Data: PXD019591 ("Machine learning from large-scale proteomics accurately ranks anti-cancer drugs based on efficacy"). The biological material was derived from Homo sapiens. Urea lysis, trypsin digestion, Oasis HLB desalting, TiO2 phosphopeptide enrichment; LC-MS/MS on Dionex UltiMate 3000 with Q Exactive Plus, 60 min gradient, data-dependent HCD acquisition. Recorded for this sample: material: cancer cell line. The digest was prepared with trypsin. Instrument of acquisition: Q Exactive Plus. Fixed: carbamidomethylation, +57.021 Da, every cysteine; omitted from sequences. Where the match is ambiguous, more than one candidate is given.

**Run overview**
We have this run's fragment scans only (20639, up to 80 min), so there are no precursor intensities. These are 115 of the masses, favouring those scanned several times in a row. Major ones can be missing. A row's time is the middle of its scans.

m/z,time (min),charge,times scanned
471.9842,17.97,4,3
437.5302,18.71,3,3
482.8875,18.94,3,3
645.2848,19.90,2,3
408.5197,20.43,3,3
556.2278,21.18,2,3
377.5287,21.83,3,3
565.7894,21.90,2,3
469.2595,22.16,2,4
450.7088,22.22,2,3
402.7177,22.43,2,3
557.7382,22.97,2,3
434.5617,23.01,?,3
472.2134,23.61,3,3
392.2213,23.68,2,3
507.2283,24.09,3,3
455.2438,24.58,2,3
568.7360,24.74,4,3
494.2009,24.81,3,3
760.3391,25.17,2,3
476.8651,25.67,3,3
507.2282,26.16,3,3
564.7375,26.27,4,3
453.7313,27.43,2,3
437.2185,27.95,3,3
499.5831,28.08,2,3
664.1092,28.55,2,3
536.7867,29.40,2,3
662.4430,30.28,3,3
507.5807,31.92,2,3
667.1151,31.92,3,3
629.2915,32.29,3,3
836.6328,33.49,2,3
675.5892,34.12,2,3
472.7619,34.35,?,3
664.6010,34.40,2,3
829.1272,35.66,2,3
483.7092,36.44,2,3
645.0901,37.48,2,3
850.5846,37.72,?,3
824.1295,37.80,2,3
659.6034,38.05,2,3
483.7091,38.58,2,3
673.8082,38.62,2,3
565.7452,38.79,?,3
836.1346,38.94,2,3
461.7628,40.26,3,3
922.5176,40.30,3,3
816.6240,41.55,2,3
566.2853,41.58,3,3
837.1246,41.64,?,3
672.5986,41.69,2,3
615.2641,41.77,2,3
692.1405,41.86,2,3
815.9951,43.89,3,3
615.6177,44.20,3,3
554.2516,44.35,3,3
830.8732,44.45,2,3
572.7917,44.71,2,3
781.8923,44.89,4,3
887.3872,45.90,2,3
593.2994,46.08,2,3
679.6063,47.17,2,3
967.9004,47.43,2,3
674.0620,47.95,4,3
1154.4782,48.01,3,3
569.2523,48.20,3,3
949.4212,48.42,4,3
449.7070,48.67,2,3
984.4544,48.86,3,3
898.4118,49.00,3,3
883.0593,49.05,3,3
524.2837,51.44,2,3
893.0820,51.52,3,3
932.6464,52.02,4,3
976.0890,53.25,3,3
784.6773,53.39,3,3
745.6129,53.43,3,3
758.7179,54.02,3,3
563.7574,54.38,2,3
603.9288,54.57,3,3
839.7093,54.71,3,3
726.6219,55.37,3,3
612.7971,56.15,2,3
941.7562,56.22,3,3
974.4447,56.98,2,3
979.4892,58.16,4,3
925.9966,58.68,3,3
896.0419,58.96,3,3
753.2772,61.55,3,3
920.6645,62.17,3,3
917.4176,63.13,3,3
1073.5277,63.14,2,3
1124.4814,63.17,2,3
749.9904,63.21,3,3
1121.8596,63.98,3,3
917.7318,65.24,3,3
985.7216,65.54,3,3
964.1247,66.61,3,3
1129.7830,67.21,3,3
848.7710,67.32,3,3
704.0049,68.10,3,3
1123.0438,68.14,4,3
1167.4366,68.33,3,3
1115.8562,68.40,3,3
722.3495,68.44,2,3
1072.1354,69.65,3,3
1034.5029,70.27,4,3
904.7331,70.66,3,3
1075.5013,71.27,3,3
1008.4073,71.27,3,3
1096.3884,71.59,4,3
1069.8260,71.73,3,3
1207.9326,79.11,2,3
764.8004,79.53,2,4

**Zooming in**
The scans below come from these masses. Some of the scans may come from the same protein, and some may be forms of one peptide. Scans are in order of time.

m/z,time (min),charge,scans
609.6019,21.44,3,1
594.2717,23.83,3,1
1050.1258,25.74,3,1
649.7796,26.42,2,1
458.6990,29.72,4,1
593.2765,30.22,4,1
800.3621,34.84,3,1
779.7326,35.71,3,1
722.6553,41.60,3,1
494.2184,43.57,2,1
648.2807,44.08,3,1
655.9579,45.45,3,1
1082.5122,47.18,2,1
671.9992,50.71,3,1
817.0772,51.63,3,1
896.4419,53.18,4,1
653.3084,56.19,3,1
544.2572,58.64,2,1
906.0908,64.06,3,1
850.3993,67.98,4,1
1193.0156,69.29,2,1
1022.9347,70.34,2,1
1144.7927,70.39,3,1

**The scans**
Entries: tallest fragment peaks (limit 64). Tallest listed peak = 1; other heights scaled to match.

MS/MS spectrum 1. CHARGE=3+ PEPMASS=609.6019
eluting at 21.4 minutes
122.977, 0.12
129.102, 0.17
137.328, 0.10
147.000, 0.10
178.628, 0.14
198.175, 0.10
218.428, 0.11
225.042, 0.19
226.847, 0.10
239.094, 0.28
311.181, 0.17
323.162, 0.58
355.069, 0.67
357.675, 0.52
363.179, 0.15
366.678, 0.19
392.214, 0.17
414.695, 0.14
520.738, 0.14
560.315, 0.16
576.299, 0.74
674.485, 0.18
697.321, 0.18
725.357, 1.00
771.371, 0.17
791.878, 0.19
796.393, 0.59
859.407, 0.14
Peak assignments: y1-H2O = 129.10 | y7-H3PO4(2+) = 323.16 | b6(2+) = 363.18 | y8-H3PO4(2+) = 366.68 | y4 = 392.21 | y6 = 576.30 | b6 = 725.36 | b7 = 796.39
Potential peptides:
1) VQRPEDASGGSS[Phospho]PSGTSK - 0.75
2) VQRPEDASGGS[Phospho]SPSGTSK - 0.10
Protein: Ena/VASP-like protein (EVL, Q9UI08)

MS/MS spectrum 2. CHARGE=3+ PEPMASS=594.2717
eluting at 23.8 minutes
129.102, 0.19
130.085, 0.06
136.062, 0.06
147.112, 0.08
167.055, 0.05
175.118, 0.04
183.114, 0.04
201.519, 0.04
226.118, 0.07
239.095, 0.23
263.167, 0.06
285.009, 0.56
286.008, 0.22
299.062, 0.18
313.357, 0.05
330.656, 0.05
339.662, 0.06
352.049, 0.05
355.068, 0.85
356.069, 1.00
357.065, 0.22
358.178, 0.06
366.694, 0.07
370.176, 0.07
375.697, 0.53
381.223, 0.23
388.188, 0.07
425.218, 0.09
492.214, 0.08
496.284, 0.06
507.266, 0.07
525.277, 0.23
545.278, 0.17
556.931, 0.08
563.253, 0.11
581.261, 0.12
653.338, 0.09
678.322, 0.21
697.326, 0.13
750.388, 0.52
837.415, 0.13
Peak assignments: y1-H2O = 129.10 | y1-NH3 = 130.09 | y1 = 147.11 | y4-NH3(2+) = 226.12 | b7-H3PO4(2+) = 339.66 | y7-H2O(2+) = 366.69 | y7(2+) = 375.70 | y3 = 381.22 | b8-H3PO4(2+) = 388.19 | b4 = 425.22 | y5-H2O = 507.27 | y5 = 525.28 | b6-H3PO4 = 581.26 | y6 = 653.34 | b7-H3PO4 = 678.32 | y7 = 750.39 | y8 = 837.42
Potential peptides:
1) SSLHSS[Phospho]PPASPQGSPHK - 0.70
2) SSLHS[Phospho]SPPASPQGSPHK - 0.20
Protein: Rap guanine nucleotide exchange factor 6 (RAPGEF6, Q8TEU7)

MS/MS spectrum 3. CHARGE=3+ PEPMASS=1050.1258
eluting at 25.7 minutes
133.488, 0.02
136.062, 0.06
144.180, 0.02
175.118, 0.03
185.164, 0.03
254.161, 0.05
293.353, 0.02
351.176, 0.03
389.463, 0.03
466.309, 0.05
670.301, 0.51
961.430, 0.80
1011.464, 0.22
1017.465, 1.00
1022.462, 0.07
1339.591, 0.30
Peak assignments: y1 = 175.12 | a2 = 185.16 | internal PR = 254.16 | b4 = 466.31 | y14(2+) = 670.30 | y10 = 961.43 | parent-H3PO4(3+) = 1017.47 | y14 = 1339.59
Potential peptides:
1) LVPRPGS[Phospho]GSSSGSSNSGSQPGSHPGSQSGSGER - 0.10
2) LVPRPGSGS[Phospho]SSGSSNSGSQPGSHPGSQSGSGER - 0.10
3) LVPRPGSGSS[Phospho]SGSSNSGSQPGSHPGSQSGSGER - 0.10
4) LVPRPGSGSSS[Phospho]GSSNSGSQPGSHPGSQSGSGER - 0.05
Protein: Mitogen-activated protein kinase kinase kinase kinase 4 (MAP4K4, O95819), if the peptide is right

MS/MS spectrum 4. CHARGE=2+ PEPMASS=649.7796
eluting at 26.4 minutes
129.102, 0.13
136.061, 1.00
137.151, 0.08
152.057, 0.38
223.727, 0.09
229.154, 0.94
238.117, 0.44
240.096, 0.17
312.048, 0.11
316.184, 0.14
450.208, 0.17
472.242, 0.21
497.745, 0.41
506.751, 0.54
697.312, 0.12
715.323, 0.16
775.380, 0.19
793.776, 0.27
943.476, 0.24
Peak assignments: y2 = 229.15 | y3 = 316.18 | y9(2+) = 472.24 | y10-H3PO4(2+) = 506.75 | y7 = 775.38 | y9 = 943.48
Potential peptides:
1) STS[Phospho]PAGQHHSPI - 0.75
2) S[Phospho]TSPAGQHHSPI - 0.05
Protein: Zinc finger CCCH domain-containing protein 13 (ZC3H13, Q5T200), if the peptide is right

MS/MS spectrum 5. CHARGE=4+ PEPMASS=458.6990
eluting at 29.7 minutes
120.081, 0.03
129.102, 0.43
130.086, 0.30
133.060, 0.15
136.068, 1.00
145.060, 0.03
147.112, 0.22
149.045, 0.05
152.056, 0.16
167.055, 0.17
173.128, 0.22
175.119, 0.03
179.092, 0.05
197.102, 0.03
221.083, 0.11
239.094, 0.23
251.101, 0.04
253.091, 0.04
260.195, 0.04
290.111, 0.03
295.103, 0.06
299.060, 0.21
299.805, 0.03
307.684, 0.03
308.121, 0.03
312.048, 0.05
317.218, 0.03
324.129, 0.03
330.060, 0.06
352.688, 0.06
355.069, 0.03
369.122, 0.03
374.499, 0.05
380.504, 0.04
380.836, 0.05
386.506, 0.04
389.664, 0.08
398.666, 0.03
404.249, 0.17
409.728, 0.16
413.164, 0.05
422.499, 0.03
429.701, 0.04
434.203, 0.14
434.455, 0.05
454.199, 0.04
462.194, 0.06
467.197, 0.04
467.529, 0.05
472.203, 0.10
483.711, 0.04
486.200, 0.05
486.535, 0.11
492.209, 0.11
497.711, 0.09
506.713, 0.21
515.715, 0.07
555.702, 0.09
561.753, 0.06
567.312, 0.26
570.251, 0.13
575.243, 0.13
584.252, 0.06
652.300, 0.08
Peak assignments: immonium F = 120.08 | y1-H2O = 129.10 | y1-NH3 = 130.09 | y1 = 147.11 | y2 = 260.20 | internal YSG-H2O = 290.11 | internal YSG = 308.12 | y3 = 317.22 | y6(2+) = 352.69 | b8-H3PO4(2+) = 398.67 | y4 = 404.25 | parent-H3PO4(4+) = 434.20 | parent-H3PO4(4+) 13C = 434.46 | parent-H2O(4+) = 454.20 | b9-H3PO4(2+) = 472.20 | b10-H3PO4(2+) = 515.72 | b10-H2O(2+) = 555.70 | y5 = 567.31 | b11-H3PO4(2+) = 584.25
Potential peptides:
1) HS[Phospho]GSDRSSFSHYSGLK - 0.50
2) HSGSDRSS[Phospho]FSHYSGLK - 0.20
3) HSGSDRS[Phospho]SFSHYSGLK - 0.15
4) HSGS[Phospho]DRSSFSHYSGLK - 0.10
Protein: SERPINE1 mRNA-binding protein 1 (SERBP1, Q8NC51)

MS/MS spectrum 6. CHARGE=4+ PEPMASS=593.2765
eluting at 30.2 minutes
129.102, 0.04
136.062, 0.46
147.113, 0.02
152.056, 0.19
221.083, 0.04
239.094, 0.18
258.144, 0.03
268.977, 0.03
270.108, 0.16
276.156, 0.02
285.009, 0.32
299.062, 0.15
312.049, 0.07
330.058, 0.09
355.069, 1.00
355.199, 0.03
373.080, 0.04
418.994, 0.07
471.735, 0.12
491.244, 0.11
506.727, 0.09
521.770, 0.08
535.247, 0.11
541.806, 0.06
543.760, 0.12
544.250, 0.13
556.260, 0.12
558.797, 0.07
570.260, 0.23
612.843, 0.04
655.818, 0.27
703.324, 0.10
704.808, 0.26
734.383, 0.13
Peak assignments: y1-H2O = 129.10 | y1 = 147.11 | y2-H2O = 258.14 | internal PGD = 270.11 | y2 = 276.16 | b8-H3PO4(2+) = 471.74 | y4 = 491.24 | b9(2+) = 570.26 | b12-H3PO4(2+) = 655.82 | y6-NH3 = 703.32 | b12(2+) = 704.81
Potential peptides:
1) SNRHS[Phospho]IQHVPGDIEQTSQEK - 0.50
2) S[Phospho]NRHSIQHVPGDIEQTSQEK - 0.40
Protein: Rap guanine nucleotide exchange factor 6 (RAPGEF6, Q8TEU7)

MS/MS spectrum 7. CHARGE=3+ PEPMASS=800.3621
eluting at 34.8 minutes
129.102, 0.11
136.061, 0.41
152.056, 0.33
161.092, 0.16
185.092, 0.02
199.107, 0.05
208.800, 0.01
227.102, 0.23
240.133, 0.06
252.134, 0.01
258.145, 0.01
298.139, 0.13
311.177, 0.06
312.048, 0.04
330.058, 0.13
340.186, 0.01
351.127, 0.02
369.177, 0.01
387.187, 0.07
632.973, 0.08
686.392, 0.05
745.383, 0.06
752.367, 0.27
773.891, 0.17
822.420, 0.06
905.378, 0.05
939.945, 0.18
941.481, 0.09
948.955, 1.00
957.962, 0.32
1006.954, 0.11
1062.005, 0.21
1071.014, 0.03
Peak assignments: y2 = 161.09 | b2-H2O = 240.13 | b2 = 258.15 | internal PEA = 298.14 | internal PEL = 340.19 | y4-H2O = 369.18 | y4 = 387.19 | b13(2+) = 745.38 | b14(2+) = 773.89 | b15(2+) = 822.42 | b8 = 941.48 | b18-H3PO4(2+) = 957.96 | b18(2+) = 1006.95 | b20-H3PO4(2+) = 1071.01
Potential peptides:
1) KEKPELSEPSHLNGPSS[Phospho]DPEAA - 0.45
2) KEKPELSEPSHLNGPS[Phospho]SDPEAA - 0.45
Protein: Serine/threonine-protein kinase WNK1 (WNK1, Q9H4A3)

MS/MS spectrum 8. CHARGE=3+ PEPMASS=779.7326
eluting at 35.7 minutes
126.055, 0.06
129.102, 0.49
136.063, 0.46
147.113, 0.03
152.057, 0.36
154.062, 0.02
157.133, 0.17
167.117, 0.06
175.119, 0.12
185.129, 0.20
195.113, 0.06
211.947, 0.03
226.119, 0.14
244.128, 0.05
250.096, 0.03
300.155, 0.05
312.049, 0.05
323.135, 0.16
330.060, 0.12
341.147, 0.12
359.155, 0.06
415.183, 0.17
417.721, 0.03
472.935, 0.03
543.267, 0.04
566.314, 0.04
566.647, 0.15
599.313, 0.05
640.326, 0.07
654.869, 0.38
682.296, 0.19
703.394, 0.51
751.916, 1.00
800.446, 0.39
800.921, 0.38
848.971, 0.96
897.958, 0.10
Peak assignments: a2 = 157.13 | b2-H2O = 167.12 | y1 = 175.12 | b2 = 185.13 | internal PP = 195.11 | internal DK = 244.13 | b3 = 300.16 | internal DDK = 359.16 | b4 = 415.18 | b8(2+) = 417.72 | b6 = 640.33 | y12-H3PO4(2+) = 654.87 | y13-H3PO4(2+) = 703.39 | y14-H3PO4(2+) = 751.92 | y15-H3PO4(2+) = 800.45 | y16-H3PO4(2+) = 848.97 | y16(2+) = 897.96
Potential peptides:
1) ALDDKPPPPPPPVGNRPS[Phospho]IHR - 0.90
Protein: WAS/WASL-interacting protein family member 1 (WIPF1, O43516)

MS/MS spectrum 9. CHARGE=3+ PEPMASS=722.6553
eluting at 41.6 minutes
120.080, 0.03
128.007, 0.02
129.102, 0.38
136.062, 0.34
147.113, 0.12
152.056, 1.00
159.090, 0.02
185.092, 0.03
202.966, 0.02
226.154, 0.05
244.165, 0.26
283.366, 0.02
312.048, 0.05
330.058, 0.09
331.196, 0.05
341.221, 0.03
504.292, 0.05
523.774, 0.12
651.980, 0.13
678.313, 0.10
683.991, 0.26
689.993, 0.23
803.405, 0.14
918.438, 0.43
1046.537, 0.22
Peak assignments: y1-H2O = 129.10 | y1 = 147.11 | immonium W = 159.09 | y2-H2O = 226.15 | y2 = 244.17 | y3 = 331.20 | y9(2+) = 523.77 | parent-H3PO4(3+) = 689.99 | y7 = 803.41 | y8 = 918.44 | y9 = 1046.54
Potential peptides:
1) GGSGS[Phospho]HNWGTVKDELTESPK - 0.40
2) GGS[Phospho]GSHNWGTVKDELTESPK - 0.35
3) GGSGSHNWGT[Phospho]VKDELTESPK - 0.10
Protein: SERPINE1 mRNA-binding protein 1 (SERBP1, Q8NC51)

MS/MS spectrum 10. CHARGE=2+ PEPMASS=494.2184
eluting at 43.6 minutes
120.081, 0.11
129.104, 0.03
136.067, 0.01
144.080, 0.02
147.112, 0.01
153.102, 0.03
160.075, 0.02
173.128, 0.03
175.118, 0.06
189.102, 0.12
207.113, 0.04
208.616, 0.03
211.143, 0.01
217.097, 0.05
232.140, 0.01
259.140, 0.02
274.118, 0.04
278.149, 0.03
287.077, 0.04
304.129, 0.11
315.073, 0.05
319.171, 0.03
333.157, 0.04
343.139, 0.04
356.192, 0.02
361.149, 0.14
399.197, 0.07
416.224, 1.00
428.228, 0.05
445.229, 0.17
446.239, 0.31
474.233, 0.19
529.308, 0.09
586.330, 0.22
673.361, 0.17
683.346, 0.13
Peak assignments: immonium F = 120.08 | y1 = 175.12 | y4(2+) = 208.62 | internal LP = 211.14 | b2-H3PO4 = 217.10 | y2 = 232.14 | a2 = 287.08 | b3-H3PO4 = 304.13 | b2 = 315.07 | y3 = 319.17 | b4-H3PO4 = 361.15 | y4-NH3 = 399.20 | y4 = 416.22 | parent-H3PO4(2+) = 445.23 | b5-H3PO4 = 474.23 | y5 = 529.31 | y6 = 586.33 | y7 = 673.36
Potential peptides:
1) S[Phospho]FSGLPSGR - 0.99
Protein: mRNA decay activator protein ZFP36 (ZFP36, P26651)

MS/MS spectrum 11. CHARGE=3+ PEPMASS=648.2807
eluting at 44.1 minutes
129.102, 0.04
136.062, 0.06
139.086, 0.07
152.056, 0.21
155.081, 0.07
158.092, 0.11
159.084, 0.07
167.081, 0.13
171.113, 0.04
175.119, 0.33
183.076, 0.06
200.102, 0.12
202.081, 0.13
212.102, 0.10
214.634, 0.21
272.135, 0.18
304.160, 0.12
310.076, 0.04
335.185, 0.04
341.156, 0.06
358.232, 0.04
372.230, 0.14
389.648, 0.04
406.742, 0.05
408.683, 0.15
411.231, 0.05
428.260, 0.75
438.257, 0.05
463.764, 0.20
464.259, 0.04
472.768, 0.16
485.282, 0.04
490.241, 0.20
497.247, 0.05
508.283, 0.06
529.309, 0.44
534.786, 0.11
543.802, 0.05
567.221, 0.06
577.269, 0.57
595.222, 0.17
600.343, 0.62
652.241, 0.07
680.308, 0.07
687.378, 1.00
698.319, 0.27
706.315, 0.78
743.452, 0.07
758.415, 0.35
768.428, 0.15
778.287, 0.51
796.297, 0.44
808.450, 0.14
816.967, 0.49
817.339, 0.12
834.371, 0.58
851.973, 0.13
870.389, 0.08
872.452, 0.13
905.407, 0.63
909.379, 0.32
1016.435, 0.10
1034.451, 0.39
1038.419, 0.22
Peak assignments: y1-NH3 = 158.09 | internal GL = 171.11 | y1 = 175.12 | internal AQ = 200.10 | internal GSG = 202.08 | b2 = 272.14 | y2 = 304.16 | b3-H3PO4 = 341.16 | b8-H2O(2+) = 389.65 | y6-H2O(2+) = 408.68 | y3 = 490.24 | b5-H3PO4 = 497.25 | y4 = 577.27 | b5 = 595.22 | b6 = 652.24 | b8-H3PO4 = 698.32 | y5 = 706.32 | b8-H2O = 778.29 | b8 = 796.30 | y6-NH3 = 817.34 | y6 = 834.37 | y7 = 905.41 | b9 = 909.38 | y8-H2O = 1016.44 | y8 = 1034.45 | b10 = 1038.42
Potential peptides:
1) RDS[Phospho]GVGSGLEAQESWER - 0.99
Protein: Sterol regulatory element-binding protein cleavage-activating protein (SCAP, Q12770)

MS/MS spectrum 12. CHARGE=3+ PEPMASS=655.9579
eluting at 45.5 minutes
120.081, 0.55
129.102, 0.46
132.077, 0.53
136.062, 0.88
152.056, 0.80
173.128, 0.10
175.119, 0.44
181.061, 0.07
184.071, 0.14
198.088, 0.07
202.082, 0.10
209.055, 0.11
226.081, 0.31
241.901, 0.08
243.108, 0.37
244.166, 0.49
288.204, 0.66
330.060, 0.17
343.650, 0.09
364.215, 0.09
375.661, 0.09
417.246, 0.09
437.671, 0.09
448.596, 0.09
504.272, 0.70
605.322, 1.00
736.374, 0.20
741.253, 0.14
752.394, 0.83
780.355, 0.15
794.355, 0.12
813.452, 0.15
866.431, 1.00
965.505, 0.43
Peak assignments: immonium F = 120.08 | y1 = 175.12 | b2-NH3 = 226.08 | b2 = 243.11 | y2 = 288.20 | y3 = 417.25 | y4 = 504.27 | y5 = 605.32 | y6 = 752.39 | y7 = 866.43 | y8 = 965.51
Potential peptides:
1) NQEEY[Phospho]KEVNFTSELR - 0.99
Protein: Targeting protein for Xklp2 (TPX2, Q9ULW0)

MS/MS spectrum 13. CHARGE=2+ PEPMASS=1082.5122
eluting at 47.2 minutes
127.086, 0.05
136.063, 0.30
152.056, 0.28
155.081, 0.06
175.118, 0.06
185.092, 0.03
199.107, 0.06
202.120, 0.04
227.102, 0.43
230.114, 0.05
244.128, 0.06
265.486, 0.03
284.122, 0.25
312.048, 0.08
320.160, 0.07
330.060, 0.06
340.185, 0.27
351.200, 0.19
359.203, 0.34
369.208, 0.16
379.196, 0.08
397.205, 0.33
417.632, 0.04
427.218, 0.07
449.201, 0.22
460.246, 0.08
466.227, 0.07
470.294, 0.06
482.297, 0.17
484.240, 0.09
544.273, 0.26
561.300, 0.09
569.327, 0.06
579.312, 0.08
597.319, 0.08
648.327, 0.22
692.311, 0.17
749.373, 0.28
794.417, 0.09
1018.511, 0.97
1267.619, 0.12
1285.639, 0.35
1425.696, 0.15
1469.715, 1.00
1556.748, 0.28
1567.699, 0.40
Peak assignments: internal GP-CO = 127.09 | internal GP = 155.08 | y1 = 175.12 | internal SP = 185.09 | internal PT = 199.11 | internal PE = 227.10 | internal GPE = 284.12 | internal PEL = 340.19 | y3 = 359.20 | a4 = 369.21 | b4-H2O = 379.20 | b4 = 397.21 | internal PELS = 427.22 | y4 = 460.25 | y5-NH3 = 544.27 | y5 = 561.30 | a6 = 569.33 | b6-H2O = 579.31 | b6 = 597.32 | y6 = 648.33 | y13(2+) = 692.31 | y7 = 749.37 | y10 = 1018.51 | y13-H3PO4 = 1285.64 | y15-H3PO4 = 1469.72 | y16-H3PO4 = 1556.75 | y15 = 1567.70
Potential peptides:
1) LGPELSPSPTS[Phospho]PTATSTTPSR - 0.90
2) LGPELSPSPT[Phospho]SPTATSTTPSR - 0.05
Protein: mRNA decay activator protein ZFP36 (ZFP36, P26651)

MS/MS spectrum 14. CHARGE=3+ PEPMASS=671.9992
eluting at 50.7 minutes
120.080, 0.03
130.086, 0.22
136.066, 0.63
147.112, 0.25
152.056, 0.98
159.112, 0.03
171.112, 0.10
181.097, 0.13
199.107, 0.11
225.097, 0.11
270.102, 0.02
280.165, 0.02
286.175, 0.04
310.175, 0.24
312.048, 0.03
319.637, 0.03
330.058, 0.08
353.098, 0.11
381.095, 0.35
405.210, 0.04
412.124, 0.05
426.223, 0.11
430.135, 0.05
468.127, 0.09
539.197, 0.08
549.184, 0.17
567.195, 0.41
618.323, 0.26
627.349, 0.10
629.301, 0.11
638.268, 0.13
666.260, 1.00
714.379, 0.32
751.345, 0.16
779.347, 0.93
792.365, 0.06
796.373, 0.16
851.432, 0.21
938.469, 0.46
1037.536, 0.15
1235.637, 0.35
Peak assignments: immonium F = 120.08 | y1-NH3 = 130.09 | y1 = 147.11 | internal PT-CO = 171.11 | internal PT-H2O = 181.10 | internal PT = 199.11 | internal SH = 225.10 | internal SVV = 286.18 | y2 = 310.18 | a2 = 353.10 | b2 = 381.10 | internal SGFL = 405.21 | internal Y[Phospho]SV-H2O = 412.12 | y7(2+) = 426.22 | internal Y[Phospho]SV = 430.14 | b3 = 468.13 | a4 = 539.20 | b4-H2O = 549.18 | b4 = 567.20 | y11(2+) = 618.32 | y5 = 627.35 | a5 = 638.27 | b5 = 666.26 | y6 = 714.38 | b6 = 779.35 | b14(2+) = 796.37 | y7 = 851.43 | y8 = 938.47 | y9 = 1037.54 | y11 = 1235.64
Potential peptides:
1) HY[Phospho]SVVLPTVSHSGFLYK - 0.99
Protein: Arf-GAP with Rho-GAP domain, ANK repeat and PH domain-containing protein 1 (ARAP1, Q96P48)

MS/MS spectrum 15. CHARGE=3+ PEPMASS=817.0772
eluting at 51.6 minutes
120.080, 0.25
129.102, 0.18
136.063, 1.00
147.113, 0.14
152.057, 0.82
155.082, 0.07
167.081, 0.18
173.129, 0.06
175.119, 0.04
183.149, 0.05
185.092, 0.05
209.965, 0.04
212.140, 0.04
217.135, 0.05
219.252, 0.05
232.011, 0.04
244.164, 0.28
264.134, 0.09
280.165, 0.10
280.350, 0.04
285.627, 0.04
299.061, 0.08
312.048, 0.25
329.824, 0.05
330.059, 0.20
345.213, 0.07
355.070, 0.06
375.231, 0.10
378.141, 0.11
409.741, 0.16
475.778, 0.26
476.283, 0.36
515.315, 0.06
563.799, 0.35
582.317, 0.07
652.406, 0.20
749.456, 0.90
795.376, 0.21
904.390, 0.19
Peak assignments: immonium F = 120.08 | y1-H2O = 129.10 | y1 = 147.11 | a2 = 173.13 | y2 = 244.16 | b3-H2O = 280.17 | y3 = 345.21 | y7(2+) = 375.23 | internal PLS[Phospho] = 378.14 | y8-H3PO4(2+) = 409.74 | y10(2+) = 563.80 | y6 = 652.41 | y7 = 749.46 | b8-H2O = 795.38
Potential peptides:
1) LSPFHGSSPPQSTPLS[Phospho]PPPLTPK - 0.85
Protein: Dedicator of cytokinesis protein 5 (DOCK5, Q9H7D0)

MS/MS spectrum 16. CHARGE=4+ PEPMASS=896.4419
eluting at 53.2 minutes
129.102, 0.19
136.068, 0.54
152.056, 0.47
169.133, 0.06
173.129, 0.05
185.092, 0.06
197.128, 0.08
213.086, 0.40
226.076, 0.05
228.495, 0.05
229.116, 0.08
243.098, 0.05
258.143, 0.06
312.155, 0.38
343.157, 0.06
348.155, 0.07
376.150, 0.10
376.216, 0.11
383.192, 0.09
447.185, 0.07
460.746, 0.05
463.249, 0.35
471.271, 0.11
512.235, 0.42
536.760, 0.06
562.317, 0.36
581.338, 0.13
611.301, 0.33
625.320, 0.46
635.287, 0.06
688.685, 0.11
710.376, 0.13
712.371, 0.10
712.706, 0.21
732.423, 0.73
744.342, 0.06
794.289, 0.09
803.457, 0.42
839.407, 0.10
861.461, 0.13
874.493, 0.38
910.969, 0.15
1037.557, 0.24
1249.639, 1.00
Peak assignments: y1-H2O = 129.10 | internal PD-CO = 185.09 | b2-H3PO4 = 197.13 | internal PD = 213.09 | internal LD = 229.12 | y2-NH3 = 258.14 | b3-H3PO4 = 312.16 | internal VEN = 343.16 | internal PDY = 376.15 | y3 = 376.22 | b4-H3PO4 = 383.19 | internal PDYA = 447.19 | y4 = 463.25 | b5-H3PO4 = 512.24 | y5 = 562.32 | b6-H3PO4 = 611.30 | y12(2+) = 625.32 | y7 = 732.42 | y8 = 803.46 | b8-H3PO4 = 839.41 | y9 = 874.49 | y10 = 1037.56 | y12 = 1249.64
Potential peptides:
1) T[Phospho]LDAEVVEKPAKEETVVENATPDYAAGLVSTQK - 0.99
Protein: Negative elongation factor A (NELFA, Q9H3P2)

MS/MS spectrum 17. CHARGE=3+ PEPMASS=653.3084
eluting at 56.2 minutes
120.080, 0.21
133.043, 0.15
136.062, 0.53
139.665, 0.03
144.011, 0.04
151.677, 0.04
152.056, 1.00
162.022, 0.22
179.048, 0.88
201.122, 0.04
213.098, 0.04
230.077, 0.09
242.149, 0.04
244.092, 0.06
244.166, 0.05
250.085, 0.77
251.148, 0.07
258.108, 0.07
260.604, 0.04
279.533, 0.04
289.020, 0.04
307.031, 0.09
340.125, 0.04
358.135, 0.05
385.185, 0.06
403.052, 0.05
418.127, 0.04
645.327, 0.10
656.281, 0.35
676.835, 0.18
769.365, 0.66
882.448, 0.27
Peak assignments: -
Potential peptides: not identified

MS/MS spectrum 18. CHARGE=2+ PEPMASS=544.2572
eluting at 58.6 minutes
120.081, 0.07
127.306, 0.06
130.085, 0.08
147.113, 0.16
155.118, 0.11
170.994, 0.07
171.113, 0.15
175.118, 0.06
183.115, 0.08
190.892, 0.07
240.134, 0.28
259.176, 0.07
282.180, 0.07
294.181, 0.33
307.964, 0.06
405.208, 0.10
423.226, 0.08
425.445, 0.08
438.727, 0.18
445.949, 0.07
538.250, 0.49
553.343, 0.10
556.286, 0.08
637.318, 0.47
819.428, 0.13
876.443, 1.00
Peak assignments: immonium F = 120.08 | y1-NH3 = 130.09 | y1 = 147.11 | b2 = 171.11 | b3-H3PO4 = 240.13 | y2 = 294.18 | y3-H2O = 405.21 | y3 = 423.23 | y8-H3PO4(2+) = 438.73 | y4 = 538.25 | y5 = 637.32 | y7-H3PO4 = 819.43 | y8-H3PO4 = 876.44
Potential peptides:
1) LGS[Phospho]LVDEFK - 0.99
Protein: X-ray repair cross-complementing protein 6 (XRCC6, P12956)

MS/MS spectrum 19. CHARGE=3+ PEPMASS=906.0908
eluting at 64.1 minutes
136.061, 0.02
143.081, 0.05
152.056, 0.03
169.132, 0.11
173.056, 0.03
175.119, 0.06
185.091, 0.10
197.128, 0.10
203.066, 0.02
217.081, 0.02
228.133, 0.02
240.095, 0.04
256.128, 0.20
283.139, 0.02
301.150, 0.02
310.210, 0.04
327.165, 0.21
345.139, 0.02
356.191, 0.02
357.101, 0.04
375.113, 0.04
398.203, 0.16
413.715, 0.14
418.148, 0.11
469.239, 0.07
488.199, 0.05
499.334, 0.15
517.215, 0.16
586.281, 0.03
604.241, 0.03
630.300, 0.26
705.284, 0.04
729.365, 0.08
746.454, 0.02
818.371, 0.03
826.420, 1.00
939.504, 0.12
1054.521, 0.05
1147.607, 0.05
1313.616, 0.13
Peak assignments: b2 = 143.08 | internal PV-CO = 169.13 | internal GD = 173.06 | y1 = 175.12 | internal PV = 197.13 | internal DS = 203.07 | internal DT = 217.08 | b4-H2O = 283.14 | b4 = 301.15 | internal IPV = 310.21 | internal SEQ = 345.14 | internal GDSD = 375.11 | y6(2+) = 413.72 | y2 = 418.15 | y3 = 517.22 | b7 = 604.24 | y4 = 630.30 | b8 = 705.28 | y5 = 729.37 | b9 = 818.37 | y6 = 826.42 | y7 = 939.50 | y8 = 1054.52 | y11 = 1313.62
Potential peptides:
1) AAASMGDTLSEQQLGDSDIPVIVY[Phospho]R - 0.99
Protein: Arf-GAP with Rho-GAP domain, ANK repeat and PH domain-containing protein 1 (ARAP1, Q96P48)

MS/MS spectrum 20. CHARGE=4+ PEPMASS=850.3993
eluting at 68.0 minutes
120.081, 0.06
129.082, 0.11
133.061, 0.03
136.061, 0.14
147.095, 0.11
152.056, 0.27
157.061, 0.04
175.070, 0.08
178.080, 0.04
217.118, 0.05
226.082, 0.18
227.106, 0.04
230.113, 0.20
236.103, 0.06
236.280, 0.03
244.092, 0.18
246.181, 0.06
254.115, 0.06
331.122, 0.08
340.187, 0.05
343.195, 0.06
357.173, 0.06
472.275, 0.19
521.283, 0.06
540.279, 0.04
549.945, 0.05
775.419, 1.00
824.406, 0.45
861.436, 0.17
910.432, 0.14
Peak assignments: b2-H2O = 157.06 | b2 = 175.07 | internal QT = 230.11 | b3-H2O = 244.09 | y2 = 246.18 | b4-H3PO4 = 331.12 | internal PEL = 340.19 | internal LQT = 343.20 | internal LQD = 357.17 | y4 = 472.28 | y15(3+) = 549.95 | y15-H3PO4(2+) = 775.42 | y15(2+) = 824.41 | y17-H3PO4(2+) = 861.44 | y17(2+) = 910.43
Potential peptides:
1) SSSS[Phospho]PELQTLQDILGDPGDKADVGRLS[Phospho]PEVK - 0.30
2) SSS[Phospho]SPELQTLQDILGDPGDKADVGRLS[Phospho]PEVK - 0.15
3) SSSSPELQT[Phospho]LQDILGDPGDKADVGRLS[Phospho]PEVK - 0.05
Protein: Tuberin (TSC2, P49815), if the peptide is right

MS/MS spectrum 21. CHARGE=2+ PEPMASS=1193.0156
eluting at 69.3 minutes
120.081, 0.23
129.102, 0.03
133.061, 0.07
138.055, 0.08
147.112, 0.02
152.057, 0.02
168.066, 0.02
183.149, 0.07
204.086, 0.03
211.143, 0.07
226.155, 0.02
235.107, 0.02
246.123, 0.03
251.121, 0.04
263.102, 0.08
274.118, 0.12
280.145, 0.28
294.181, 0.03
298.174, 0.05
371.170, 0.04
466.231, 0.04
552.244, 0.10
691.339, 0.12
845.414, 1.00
Peak assignments: immonium F = 120.08 | y1-H2O = 129.10 | y1 = 147.11 | internal PL-CO = 183.15 | internal PL = 211.14 | internal DF-CO = 235.11 | a2 = 246.12 | internal DF = 263.10 | b2 = 274.12 | y2 = 294.18 | internal PLS = 298.17 | b3 = 371.17 | y4 = 466.23 | y7 = 691.34 | y9 = 845.41
Potential peptides:
1) SWPLSISDSDS[Phospho]GLDPGPGAGDFK - 0.30
2) SWPLSISDS[Phospho]DSGLDPGPGAGDFK - 0.25
3) SWPLSIS[Phospho]DSDSGLDPGPGAGDFK - 0.15
4) SWPLS[Phospho]ISDSDSGLDPGPGAGDFK - 0.15
Protein: Rho GTPase-activating protein 45 (ARHGAP45, Q92619)

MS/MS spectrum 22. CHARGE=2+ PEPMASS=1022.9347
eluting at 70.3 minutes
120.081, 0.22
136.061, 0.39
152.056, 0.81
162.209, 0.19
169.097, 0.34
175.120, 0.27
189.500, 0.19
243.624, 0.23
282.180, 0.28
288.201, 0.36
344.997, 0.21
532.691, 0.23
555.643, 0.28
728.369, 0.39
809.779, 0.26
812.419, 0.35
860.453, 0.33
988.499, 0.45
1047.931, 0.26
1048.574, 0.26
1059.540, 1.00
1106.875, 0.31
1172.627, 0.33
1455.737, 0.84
Peak assignments: internal PA = 169.10 | y1 = 175.12 | y2 = 288.20 | y13(2+) = 728.37 | y15(2+) = 812.42 | y7 = 860.45 | y8 = 988.50 | y9 = 1059.54 | y10 = 1172.63 | y13 = 1455.74
Potential peptides:
1) S[Phospho]SS[Phospho]PAPADIAQTVQEDLR - 0.45
2) SS[Phospho]S[Phospho]PAPADIAQTVQEDLR - 0.30
3) S[Phospho]S[Phospho]SPAPADIAQTVQEDLR - 0.15
Protein: Ras GTPase-activating protein-binding protein 1 (G3BP1, Q13283)

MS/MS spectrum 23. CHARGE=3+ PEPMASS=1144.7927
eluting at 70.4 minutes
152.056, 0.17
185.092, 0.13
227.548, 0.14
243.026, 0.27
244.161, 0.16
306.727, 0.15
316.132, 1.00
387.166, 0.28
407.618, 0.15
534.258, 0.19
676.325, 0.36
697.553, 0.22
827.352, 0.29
Peak assignments: b2 = 185.09 | b3 = 316.13 | b4 = 387.17 | y6 = 676.33
Potential peptides:
1) [Acetyl]-AAMAPGGSGSGGGVNPFLS[Phospho]DSDEDDDEVAATEER - 0.15
2) [Acetyl]-AAMAPGGSGSGGGVNPFLSDS[Phospho]DEDDDEVAATEER - 0.15
3) [Acetyl]-AAMAPGGS[Phospho]GSGGGVNPFLSDSDEDDDEVAATEER - 0.15
4) [Acetyl]-AAMAPGGSGS[Phospho]GGGVNPFLSDSDEDDDEVAATEER - 0.15
Protein: RAB11-binding protein RELCH (RELCH, Q9P260), if the peptide is right

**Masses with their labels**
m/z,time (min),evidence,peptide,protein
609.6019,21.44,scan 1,VQRPEDASGGSS[Phospho]PSGTSK (site uncertain),EVL
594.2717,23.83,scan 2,SSLHSS[Phospho]PPASPQGSPHK (site uncertain),RAPGEF6
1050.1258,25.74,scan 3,LVPRPGS[Phospho]GSSSGSSNSGSQPGSHPGSQSGSGER (only a guess),"MAP4K4, if the peptide is right"
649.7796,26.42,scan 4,STS[Phospho]PAGQHHSPI (uncertain),"ZC3H13, if the peptide is right"
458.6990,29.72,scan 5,HS[Phospho]GSDRSSFSHYSGLK (site uncertain),SERBP1
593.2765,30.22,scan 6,SNRHS[Phospho]IQHVPGDIEQTSQEK (site uncertain),RAPGEF6
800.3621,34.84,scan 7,KEKPELSEPSHLNGPSS[Phospho]DPEAA (site uncertain),WNK1
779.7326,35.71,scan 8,ALDDKPPPPPPPVGNRPS[Phospho]IHR,WIPF1
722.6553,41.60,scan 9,GGSGS[Phospho]HNWGTVKDELTESPK (site uncertain),SERBP1
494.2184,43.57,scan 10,S[Phospho]FSGLPSGR,ZFP36
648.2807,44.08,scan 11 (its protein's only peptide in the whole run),RDS[Phospho]GVGSGLEAQESWER,SCAP (rests on one peptide)
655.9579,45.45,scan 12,NQEEY[Phospho]KEVNFTSELR,TPX2
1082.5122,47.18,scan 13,LGPELSPSPTS[Phospho]PTATSTTPSR (site uncertain),ZFP36
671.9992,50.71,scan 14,HY[Phospho]SVVLPTVSHSGFLYK,ARAP1
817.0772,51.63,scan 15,LSPFHGSSPPQSTPLS[Phospho]PPPLTPK,DOCK5
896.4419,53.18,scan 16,T[Phospho]LDAEVVEKPAKEETVVENATPDYAAGLVSTQK,NELFA
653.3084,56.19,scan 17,unknown,-
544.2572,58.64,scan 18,LGS[Phospho]LVDEFK,XRCC6
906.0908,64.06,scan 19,AAASMGDTLSEQQLGDSDIPVIVY[Phospho]R,ARAP1
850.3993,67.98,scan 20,SSSS[Phospho]PELQTLQDILGDPGDKADVGRLS[Phospho]PEVK (only a guess),"TSC2, if the peptide is right"
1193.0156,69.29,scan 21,SWPLSISDSDS[Phospho]GLDPGPGAGDFK (site uncertain),ARHGAP45
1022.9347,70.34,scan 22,S[Phospho]SS[Phospho]PAPADIAQTVQEDLR (site uncertain),G3BP1
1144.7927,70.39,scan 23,[Acetyl]-AAMAPGGSGSGGGVNPFLS[Phospho]DSDEDDDEVAATEER (only a guess),"RELCH, if the peptide is right"

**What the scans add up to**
- Scans 2 and 6: 2 peptides of Rap guanine nucleotide exchange factor 6 (RAPGEF6, Q8TEU7). These scans cover residues 640-659 and 1232-1248 of its 1601 residues.
- Scans 5 and 9: 2 peptides of SERPINE1 mRNA-binding protein 1 (SERBP1, Q8NC51). These scans cover residues 196-211 and 217-236 of its 408 residues.
- Scans 10 and 13: 2 peptides of mRNA decay activator protein ZFP36 (ZFP36, P26651). These scans cover residues 83-103 and 186-194 of its 326 residues.
- Scans 14 and 19: 2 peptides of Arf-GAP with Rho-GAP domain, ANK repeat and PH domain-containing protein 1 (ARAP1, Q96P48). These scans cover residues 736-752 and 952-976 of its 1450 residues.